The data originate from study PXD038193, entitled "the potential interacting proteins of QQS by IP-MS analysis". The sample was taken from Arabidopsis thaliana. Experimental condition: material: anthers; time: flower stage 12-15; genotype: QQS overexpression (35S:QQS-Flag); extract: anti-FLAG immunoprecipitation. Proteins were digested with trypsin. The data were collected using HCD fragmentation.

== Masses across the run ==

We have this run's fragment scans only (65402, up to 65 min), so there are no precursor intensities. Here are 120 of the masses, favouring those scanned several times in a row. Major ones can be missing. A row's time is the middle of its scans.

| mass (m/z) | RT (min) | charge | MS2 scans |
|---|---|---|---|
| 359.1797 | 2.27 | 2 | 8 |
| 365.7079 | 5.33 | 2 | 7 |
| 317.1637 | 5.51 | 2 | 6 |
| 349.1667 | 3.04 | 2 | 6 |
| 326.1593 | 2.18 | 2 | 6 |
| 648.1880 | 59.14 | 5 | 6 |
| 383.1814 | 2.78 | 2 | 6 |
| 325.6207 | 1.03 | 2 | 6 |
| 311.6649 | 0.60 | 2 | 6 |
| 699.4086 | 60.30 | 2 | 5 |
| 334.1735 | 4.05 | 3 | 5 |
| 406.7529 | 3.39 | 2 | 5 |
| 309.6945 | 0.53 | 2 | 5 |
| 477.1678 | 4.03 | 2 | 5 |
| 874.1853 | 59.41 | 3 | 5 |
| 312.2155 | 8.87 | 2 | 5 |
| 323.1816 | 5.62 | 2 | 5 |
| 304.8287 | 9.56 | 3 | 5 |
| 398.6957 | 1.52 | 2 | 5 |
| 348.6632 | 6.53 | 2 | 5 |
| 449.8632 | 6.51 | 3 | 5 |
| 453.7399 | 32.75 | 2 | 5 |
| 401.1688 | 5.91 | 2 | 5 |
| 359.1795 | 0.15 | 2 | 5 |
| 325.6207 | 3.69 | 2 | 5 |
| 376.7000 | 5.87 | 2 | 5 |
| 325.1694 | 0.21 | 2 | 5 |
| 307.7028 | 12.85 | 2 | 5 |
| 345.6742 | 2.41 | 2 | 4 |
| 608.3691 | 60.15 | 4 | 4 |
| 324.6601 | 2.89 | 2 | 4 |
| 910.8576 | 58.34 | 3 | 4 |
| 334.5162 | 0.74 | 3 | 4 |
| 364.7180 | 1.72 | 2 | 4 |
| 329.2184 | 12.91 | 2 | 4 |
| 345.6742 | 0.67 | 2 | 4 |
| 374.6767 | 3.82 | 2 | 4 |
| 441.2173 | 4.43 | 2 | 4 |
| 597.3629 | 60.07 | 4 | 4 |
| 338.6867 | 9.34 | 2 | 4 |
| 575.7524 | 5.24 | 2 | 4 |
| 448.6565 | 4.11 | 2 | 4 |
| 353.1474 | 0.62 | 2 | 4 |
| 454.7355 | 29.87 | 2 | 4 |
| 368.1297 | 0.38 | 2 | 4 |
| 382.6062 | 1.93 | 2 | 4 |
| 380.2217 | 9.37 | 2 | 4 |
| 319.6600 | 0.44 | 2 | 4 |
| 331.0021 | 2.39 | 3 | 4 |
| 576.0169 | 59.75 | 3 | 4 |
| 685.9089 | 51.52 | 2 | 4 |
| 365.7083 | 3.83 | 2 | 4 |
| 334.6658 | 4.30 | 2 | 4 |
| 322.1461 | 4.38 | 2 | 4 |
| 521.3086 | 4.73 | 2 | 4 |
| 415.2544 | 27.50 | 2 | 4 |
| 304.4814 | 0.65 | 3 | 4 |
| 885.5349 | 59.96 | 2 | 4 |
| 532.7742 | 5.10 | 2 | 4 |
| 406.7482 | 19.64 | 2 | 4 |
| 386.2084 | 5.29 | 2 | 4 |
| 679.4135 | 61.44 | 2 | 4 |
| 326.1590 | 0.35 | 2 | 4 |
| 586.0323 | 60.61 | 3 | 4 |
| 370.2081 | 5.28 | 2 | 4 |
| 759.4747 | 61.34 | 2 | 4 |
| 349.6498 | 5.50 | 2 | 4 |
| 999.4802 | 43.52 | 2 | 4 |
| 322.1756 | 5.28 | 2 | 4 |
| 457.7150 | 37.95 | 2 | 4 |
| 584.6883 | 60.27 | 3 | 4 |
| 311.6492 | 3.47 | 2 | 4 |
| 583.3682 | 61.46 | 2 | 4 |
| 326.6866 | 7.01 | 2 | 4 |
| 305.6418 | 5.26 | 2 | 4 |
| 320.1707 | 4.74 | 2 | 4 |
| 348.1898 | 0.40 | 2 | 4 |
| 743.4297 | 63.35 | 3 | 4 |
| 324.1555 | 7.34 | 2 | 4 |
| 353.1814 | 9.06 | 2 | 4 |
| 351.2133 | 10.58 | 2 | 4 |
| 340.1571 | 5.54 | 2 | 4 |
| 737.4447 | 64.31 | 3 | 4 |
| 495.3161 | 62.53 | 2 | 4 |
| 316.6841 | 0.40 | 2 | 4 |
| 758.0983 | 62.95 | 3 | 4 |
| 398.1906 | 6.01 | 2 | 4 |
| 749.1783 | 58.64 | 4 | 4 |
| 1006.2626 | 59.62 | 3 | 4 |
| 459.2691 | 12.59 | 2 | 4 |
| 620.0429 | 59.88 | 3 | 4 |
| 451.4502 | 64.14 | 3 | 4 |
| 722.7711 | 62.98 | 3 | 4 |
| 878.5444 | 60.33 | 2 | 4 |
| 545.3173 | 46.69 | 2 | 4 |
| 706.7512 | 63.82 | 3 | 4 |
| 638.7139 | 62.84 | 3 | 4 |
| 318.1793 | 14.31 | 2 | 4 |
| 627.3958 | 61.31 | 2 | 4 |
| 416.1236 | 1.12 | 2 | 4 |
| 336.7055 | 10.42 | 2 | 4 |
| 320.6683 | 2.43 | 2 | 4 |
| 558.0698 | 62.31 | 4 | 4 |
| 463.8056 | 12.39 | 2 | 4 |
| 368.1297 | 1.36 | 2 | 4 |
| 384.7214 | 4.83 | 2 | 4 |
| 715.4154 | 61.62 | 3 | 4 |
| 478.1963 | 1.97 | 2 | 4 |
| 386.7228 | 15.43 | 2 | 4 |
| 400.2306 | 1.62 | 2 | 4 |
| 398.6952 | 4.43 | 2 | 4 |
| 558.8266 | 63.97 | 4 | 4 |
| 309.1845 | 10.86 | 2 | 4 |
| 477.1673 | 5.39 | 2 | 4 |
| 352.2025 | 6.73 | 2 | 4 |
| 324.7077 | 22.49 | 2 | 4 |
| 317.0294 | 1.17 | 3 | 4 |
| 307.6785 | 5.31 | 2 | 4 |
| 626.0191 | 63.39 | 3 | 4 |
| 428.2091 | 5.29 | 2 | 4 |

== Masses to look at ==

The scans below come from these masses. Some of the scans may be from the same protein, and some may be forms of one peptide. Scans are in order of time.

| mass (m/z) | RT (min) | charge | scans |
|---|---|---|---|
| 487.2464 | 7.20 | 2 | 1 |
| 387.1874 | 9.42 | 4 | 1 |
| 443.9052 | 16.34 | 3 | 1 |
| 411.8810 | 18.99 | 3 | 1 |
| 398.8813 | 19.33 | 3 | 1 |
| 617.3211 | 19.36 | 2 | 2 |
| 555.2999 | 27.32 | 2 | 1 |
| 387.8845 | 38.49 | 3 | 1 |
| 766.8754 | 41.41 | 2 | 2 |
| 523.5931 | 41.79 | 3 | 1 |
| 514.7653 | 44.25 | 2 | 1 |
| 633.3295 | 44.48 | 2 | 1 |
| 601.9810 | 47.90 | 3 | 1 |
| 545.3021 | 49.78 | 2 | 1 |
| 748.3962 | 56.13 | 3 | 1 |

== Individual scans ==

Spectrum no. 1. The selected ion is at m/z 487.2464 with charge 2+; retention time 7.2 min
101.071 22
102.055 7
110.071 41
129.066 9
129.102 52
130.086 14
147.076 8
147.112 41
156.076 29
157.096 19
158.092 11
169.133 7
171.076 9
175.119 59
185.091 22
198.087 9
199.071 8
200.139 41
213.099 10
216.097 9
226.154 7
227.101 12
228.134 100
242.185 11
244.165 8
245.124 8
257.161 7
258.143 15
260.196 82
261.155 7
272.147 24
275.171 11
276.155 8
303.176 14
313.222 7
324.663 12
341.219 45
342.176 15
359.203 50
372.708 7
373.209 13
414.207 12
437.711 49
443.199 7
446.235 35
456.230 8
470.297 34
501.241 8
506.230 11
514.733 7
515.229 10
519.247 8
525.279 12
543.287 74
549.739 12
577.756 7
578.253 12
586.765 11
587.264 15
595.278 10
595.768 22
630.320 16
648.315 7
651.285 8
Assignment: VPEHQVAGH, 30%
Ions assigned:
156.076,y1
213.099,y2
648.315,y6
324.663,y6(2+)
437.711,y8(2+)
169.133,a2
101.071,imm. Q
102.055,imm. E
110.071,imm. H

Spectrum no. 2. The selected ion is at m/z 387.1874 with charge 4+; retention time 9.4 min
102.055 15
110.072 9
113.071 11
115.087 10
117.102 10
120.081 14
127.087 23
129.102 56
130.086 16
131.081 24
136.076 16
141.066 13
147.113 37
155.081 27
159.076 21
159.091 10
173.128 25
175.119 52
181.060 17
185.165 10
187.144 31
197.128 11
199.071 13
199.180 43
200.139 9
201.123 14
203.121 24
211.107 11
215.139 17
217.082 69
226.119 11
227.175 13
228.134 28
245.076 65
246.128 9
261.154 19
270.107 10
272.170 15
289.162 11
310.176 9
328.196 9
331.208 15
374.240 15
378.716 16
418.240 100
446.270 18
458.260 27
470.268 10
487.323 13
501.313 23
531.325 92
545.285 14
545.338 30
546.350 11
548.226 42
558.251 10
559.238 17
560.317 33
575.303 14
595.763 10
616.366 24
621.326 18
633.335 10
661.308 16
Assignment: no reliable match

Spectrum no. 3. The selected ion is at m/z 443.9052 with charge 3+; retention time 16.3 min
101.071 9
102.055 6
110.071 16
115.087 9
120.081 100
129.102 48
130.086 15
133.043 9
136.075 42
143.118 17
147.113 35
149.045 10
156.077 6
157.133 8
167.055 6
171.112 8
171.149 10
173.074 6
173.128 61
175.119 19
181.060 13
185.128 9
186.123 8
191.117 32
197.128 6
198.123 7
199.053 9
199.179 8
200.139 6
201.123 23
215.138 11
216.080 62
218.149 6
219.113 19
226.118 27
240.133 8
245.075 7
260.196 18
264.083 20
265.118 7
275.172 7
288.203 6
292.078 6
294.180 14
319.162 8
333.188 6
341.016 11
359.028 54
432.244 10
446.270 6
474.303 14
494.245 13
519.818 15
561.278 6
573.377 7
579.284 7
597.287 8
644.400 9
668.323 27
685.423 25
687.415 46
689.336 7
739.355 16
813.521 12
Assignment: C(+57.02)MPQKPTLVGAK, 99%
Ions assigned:
147.113,y1
218.149,y2
275.172,y3
685.423,y7
813.521,y8
519.818,y10(2+)
292.078,b2
129.102,y1-18
130.086,y1-17
200.139,y2-18
201.123,y2-17
133.043,a1
264.083,a2
101.071,imm. Q

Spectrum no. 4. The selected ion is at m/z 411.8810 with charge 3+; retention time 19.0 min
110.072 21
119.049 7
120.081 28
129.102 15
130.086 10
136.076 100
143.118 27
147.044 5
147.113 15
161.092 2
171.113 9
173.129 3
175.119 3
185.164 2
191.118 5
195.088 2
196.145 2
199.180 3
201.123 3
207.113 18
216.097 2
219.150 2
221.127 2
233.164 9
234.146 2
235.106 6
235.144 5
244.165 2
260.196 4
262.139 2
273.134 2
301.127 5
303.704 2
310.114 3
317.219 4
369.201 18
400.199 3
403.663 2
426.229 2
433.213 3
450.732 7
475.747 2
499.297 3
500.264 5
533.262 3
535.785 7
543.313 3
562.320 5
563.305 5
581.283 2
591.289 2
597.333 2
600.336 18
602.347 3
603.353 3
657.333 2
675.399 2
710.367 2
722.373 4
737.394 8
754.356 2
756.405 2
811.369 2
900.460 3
Assignment: YAVYHGPEGLK, 99%
Ions assigned:
147.113,y1
260.196,y2
317.219,y3
543.313,y5
600.336,y6
737.394,y7
369.201,y7(2+)
900.460,y8
450.732,y8(2+)
500.264,y9(2+)
535.785,y10(2+)
235.106,b2
129.102,y1-18
130.086,y1-17
207.113,a2
143.118,internal-AV-28
171.113,internal-AV
195.088,internal-HG
273.134,internal-YH-28
301.127,internal-YH
400.199,internal-VYH
110.072,imm. H
136.076,imm. Y

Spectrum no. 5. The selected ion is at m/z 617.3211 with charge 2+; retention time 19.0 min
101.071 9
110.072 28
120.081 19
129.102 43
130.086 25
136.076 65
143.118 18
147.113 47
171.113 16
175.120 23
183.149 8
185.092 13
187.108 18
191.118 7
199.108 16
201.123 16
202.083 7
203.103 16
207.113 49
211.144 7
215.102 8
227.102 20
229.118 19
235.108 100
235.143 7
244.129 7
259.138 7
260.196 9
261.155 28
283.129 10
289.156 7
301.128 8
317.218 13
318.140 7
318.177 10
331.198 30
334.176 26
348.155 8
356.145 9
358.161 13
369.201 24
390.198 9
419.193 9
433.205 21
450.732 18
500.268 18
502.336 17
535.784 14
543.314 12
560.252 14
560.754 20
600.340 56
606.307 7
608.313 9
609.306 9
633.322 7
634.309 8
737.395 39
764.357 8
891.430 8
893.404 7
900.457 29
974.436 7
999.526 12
Same neutral mass as scan 4, in a different charge state and at about the same time. Shared peaks include scan 4's y5, y6, y7, y7(2+), y8, y8(2+), y9(2+) and y10(2+).
Assignment: YAVYHGPEGLK, 90%
Ions assigned:
147.113,y1
260.196,y2
317.218,y3
543.314,y5
600.340,y6
737.395,y7
369.201,y7(2+)
900.457,y8
450.732,y8(2+)
999.526,y9
500.268,y9(2+)
535.784,y10(2+)
235.108,b2
334.176,b3
974.436,b9
129.102,y1-18
130.086,y1-17
207.113,a2
608.313,precursor-18(2+)
143.118,internal-AV-28
171.113,internal-AV
199.108,internal-PE-28
227.102,internal-PE
301.128,internal-YH
110.072,imm. H
136.076,imm. Y

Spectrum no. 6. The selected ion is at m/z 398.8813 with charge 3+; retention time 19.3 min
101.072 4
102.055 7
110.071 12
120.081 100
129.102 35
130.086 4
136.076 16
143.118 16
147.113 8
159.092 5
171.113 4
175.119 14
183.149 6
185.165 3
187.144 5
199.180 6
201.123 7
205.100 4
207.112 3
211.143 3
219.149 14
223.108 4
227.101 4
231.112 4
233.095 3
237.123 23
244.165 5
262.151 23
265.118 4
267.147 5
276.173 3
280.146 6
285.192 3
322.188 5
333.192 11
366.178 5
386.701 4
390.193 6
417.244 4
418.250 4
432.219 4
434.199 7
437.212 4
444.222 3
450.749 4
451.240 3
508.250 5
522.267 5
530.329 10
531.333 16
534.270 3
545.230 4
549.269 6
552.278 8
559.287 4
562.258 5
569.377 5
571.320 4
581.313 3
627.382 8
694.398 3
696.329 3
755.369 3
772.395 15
Assignment: FFKPLQGDSR, 99%
Ions assigned:
175.119,y1
262.151,y2
434.199,y4
562.258,y5
772.395,y7
386.701,y7(2+)
450.749,y8(2+)
545.230,y5-17
755.369,y7-17
267.147,a2
101.072,imm. Q
120.081,imm. F

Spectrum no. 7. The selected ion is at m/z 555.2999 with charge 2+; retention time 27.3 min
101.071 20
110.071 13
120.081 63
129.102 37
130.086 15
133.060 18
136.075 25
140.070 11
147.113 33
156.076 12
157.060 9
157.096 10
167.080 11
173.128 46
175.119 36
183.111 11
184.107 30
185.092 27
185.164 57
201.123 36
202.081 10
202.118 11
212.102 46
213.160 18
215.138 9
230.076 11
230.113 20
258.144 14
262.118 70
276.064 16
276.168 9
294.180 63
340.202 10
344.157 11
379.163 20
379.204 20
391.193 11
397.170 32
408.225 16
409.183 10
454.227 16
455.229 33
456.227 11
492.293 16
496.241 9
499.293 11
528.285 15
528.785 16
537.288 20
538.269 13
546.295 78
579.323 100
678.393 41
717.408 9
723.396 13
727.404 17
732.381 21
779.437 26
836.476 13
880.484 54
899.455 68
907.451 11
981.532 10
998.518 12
Assignment: QTTTVSLGFR, 99%
Ions assigned:
175.119,y1
379.204,y3
492.293,y4
579.323,y5
678.393,y6
779.437,y7
880.484,y8
981.532,y9
230.113,b2
212.102,b2-18
101.071,a1
202.118,a2
546.295,precursor-18(2+)
258.144,internal-SLG
120.081,imm. F

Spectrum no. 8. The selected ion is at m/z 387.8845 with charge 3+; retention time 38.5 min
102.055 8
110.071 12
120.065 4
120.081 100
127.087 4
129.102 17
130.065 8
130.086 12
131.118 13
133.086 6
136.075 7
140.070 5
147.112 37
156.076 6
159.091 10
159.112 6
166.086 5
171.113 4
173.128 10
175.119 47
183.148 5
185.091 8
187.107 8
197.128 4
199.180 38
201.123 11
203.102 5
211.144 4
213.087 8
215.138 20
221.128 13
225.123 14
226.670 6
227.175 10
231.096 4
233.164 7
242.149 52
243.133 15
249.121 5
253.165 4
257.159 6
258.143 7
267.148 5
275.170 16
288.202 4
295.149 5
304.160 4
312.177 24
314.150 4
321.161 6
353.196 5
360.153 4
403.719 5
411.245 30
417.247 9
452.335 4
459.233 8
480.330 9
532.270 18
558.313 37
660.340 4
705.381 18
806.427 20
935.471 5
Assignment: ILETFFVHR, 99%
Ions assigned:
175.119,y1
312.177,y2
411.245,y3
558.313,y4
705.381,y5
353.196,y5(2+)
806.427,y6
403.719,y6(2+)
935.471,y7
227.175,b2
295.149,y2-17
459.233,y7-18(2+)
199.180,a2
203.102,internal-ET-28
213.087,internal-ET-18
215.138,internal-LE-28
221.128,internal-TF-28
225.123,internal-LE-18
231.096,internal-ET
243.133,internal-LE
249.121,internal-TF
102.055,imm. E
110.071,imm. H
120.081,imm. F

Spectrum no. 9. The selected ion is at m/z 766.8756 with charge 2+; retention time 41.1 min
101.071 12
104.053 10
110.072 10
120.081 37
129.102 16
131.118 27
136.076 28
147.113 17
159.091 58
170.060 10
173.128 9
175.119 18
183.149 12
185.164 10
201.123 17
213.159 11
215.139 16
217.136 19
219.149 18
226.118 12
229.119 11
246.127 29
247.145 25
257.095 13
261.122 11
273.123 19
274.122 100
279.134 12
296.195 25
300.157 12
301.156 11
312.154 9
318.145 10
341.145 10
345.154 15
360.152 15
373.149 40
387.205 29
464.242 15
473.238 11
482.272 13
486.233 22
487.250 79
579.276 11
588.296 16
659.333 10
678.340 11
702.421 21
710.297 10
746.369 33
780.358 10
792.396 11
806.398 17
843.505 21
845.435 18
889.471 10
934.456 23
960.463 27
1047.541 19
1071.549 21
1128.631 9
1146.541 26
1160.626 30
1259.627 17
Assignment: IC(+57.02)LWDVSATPQDK, 99%
Ions assigned:
147.113,y1
487.250,y4
588.296,y5
659.333,y6
746.369,y7
845.435,y8
960.463,y9
1146.541,y10
1259.627,y11
274.122,b2
387.205,b3
129.102,y1-18
246.127,a2
341.145,internal-PQD
101.071,imm. Q
159.091,imm. W

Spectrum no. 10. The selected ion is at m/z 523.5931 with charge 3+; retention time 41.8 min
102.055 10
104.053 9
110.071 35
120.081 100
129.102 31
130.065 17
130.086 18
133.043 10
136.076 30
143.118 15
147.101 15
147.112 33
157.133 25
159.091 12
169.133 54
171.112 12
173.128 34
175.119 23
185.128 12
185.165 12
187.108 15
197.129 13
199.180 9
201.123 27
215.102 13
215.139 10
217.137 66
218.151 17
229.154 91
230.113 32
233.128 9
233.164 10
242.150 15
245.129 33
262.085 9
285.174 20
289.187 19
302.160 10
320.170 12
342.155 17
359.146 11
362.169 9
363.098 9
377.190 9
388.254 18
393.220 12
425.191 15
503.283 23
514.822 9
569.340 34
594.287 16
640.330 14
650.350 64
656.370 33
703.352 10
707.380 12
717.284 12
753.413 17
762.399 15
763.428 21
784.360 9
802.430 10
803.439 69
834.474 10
Assignment: VTC(+57.02)SDATAIFDVAAK, 99%
Ions assigned:
147.112,y1
218.151,y2
289.187,y3
388.254,y4
503.283,y5
650.350,y6
763.428,y7
834.474,y8
201.123,b2
129.102,y1-18
130.086,y1-17
717.284,b7-18
173.128,a2
242.150,internal-VAA
362.169,internal-FDV
363.098,internal-C(+57.02)SD
120.081,imm. F
133.043,imm. C(cam)

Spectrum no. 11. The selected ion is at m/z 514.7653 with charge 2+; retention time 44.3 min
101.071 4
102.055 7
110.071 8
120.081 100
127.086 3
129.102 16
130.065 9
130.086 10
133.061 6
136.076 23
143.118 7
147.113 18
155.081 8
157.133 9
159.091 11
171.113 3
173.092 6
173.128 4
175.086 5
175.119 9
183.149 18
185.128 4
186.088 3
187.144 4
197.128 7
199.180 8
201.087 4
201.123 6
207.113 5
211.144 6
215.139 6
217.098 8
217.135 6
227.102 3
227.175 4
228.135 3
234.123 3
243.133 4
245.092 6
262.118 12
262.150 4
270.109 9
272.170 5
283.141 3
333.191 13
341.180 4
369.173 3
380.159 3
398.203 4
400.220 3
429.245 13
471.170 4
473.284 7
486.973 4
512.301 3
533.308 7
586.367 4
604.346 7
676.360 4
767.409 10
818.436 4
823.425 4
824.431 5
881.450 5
Assignment: FNYASLWK, 99%
Ions assigned:
147.113,y1
333.191,y2
533.308,y4
604.346,y5
767.409,y6
881.450,y7
262.118,b2
129.102,y1-18
130.086,y1-17
429.245,y3-17
245.092,b2-17
234.123,a2
173.128,internal-SL-28
201.123,internal-SL
120.081,imm. F
136.076,imm. Y
159.091,imm. W

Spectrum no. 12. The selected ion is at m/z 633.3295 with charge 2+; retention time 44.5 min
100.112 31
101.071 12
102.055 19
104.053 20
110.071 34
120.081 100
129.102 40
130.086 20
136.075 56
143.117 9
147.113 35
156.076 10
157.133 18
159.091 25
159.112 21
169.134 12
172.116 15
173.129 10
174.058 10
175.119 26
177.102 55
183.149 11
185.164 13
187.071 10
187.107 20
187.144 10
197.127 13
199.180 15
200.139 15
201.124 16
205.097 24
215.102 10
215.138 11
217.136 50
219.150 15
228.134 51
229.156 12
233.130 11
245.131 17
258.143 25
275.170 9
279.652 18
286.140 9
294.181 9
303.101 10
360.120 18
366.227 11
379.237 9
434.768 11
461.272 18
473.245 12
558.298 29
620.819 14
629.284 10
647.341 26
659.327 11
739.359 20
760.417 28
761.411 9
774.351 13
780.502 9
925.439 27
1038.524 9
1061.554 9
Assignment: GGILWNSDYLK, 80%; alternatively GFSDVIWSVQK, 15%
Another sequence also explains some of the peaks.
Ions assigned under the best match:
147.113,y1
739.359,y6
925.439,y7
1038.524,y8
228.134,b3
129.102,y1-18
130.086,y1-17
200.139,a3
136.075,imm. Y
159.091,imm. W

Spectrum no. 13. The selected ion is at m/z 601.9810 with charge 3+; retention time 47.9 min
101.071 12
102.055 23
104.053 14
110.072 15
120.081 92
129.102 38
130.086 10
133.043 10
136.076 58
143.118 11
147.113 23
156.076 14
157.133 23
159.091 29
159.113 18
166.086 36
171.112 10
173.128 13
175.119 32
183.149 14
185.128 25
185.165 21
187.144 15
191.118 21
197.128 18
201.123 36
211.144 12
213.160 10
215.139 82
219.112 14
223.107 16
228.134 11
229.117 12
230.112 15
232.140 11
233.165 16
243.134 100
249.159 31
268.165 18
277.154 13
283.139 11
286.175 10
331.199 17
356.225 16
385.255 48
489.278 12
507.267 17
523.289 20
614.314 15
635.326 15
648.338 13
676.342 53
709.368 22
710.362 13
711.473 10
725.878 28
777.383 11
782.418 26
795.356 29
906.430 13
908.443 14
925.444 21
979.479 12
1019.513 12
Assignment: ITAVPANEGEIWGATFK, 90%
Ions assigned:
147.113,y1
523.289,y5
709.368,y6
215.139,b2
286.175,b3
129.102,y1-18
130.086,y1-17
277.154,y2-17
197.128,b2-18
268.165,b3-18
187.144,a2
230.112,internal-GAT
283.139,internal-PAN
102.055,imm. E
120.081,imm. F
159.091,imm. W

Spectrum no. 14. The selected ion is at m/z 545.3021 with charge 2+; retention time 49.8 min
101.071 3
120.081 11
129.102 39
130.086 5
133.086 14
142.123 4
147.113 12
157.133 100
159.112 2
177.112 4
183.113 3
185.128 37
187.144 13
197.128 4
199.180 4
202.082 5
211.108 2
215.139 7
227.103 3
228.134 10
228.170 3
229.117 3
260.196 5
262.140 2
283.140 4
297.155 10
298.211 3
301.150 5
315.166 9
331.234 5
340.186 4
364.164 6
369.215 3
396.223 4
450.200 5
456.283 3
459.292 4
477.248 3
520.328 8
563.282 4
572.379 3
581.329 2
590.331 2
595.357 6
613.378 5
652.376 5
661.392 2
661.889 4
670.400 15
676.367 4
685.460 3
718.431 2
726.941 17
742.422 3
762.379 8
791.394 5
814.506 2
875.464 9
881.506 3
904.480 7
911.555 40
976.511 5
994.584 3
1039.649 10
Assignment: ITLGDLLGC(+57.02)K, 75%; alternatively AIIDILGMDK picked at isotope +1, 25%
Another sequence also explains some of the peaks.
Ions assigned under the best match:
147.113,y1
364.164,y3
477.248,y4
590.331,y5
762.379,y7
875.464,y8
976.511,y9
215.139,b2
129.102,y1-18
130.086,y1-17
197.128,b2-18
187.144,a2

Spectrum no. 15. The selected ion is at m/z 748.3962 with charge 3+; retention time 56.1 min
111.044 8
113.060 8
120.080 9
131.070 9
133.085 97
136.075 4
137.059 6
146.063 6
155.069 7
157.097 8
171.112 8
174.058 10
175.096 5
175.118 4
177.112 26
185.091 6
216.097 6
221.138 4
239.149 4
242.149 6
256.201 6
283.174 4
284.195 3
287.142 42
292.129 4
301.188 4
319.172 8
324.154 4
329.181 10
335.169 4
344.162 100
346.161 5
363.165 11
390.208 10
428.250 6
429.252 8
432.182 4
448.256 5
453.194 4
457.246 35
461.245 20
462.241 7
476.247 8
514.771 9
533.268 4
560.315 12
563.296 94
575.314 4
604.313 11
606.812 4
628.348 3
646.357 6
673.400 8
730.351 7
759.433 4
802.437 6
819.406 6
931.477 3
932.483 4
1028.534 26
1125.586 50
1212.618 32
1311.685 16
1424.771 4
Assignment: (+42.01)-MLGIFSGAIVSPPEELVAAGSR, 99%
Ions assigned:
175.118,y1
319.172,y3
390.208,y4
461.245,y5
560.315,y6
673.400,y7
802.437,y8
931.477,y9
1028.534,y10
514.771,y10(2+)
1125.586,y11
563.296,y11(2+)
1212.618,y12
606.812,y12(2+)
1311.685,y13
1424.771,y14
174.058,b1
287.142,b2
344.162,b3
457.246,b4
604.313,b5
819.406,b8
932.483,b9
730.351,b7-18
146.063,a1
429.252,a4
157.097,internal-SP-28
171.112,internal-LG
185.091,internal-SP
216.097,internal-SGA
242.149,internal-GAI
284.195,internal-LGI
292.129,internal-FSG
324.154,internal-PPE
329.181,internal-SGAI
363.165,internal-FSGA
453.194,internal-PPEE
120.080,imm. F

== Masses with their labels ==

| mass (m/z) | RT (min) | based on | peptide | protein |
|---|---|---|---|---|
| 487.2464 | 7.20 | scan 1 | VPEHQVAGH (only a guess) | IPK2b (or a close relative), if the peptide is right |
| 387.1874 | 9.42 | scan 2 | unknown | - |
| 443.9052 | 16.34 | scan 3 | C(+57.02)MPQKPTLVGAK | MSI2 (or a close relative) |
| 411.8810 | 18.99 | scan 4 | YAVYHGPEGLK | GLDP2 |
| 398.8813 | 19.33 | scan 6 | FFKPLQGDSR | IPK2b (or a close relative) |
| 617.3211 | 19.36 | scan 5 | YAVYHGPEGLK | GLDP2 |
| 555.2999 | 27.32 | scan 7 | QTTTVSLGFR | IPK2b |
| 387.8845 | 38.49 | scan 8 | ILETFFVHR | ECR |
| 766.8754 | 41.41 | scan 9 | IC(+57.02)LWDVSATPQDK | MSI2 |
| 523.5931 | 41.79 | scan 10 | VTC(+57.02)SDATAIFDVAAK | GLDP2 |
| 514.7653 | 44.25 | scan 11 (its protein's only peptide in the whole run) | FNYASLWK | At2g40090 (rests on one peptide) |
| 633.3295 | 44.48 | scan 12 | GGILWNSDYLK (uncertain) | Phosphatidylinositol-specific phospholipase C X domain-containing protein (A0A654FVL1), if the peptide is right |
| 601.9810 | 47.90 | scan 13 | ITAVPANEGEIWGATFK | hypothetical protein (A0A178UAU4) |
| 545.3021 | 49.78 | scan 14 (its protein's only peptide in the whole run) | ITLGDLLGC(+57.02)K (uncertain) | TON2, if the peptide is right (rests on one peptide) |
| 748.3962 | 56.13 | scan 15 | (+42.01)-MLGIFSGAIVSPPEELVAAGSR | hypothetical protein (A0A178UAU4) |

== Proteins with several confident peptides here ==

- Scans 3 and 9: 2 peptides of WD-40 repeat-containing protein MSI2 (MSI2, O22468). These scans cover residues 124-135 and 193-205 of its 415 residues. 1 of the peptides could also come from a close relative.
- Scans 4, 5 and 10: 2 peptides of Glycine dehydrogenase (decarboxylating) 2, mitochondrial (GLDP2, O80988). These scans cover residues 421-431 and 467-481 of its 1044 residues.
- Scans 6 and 7: 2 peptides of Inositol polyphosphate multikinase beta (IPK2b, Q9FLT2). These scans cover residues 29-38 and 126-135 of its 300 residues. 1 of the peptides could also come from a close relative. Scan 1 may belong here too.
- Scans 13 and 15: 2 peptides of hypothetical protein (At5g19140, A0A178UAU4). These scans cover residues 1-22 and 209-225 of its 234 residues.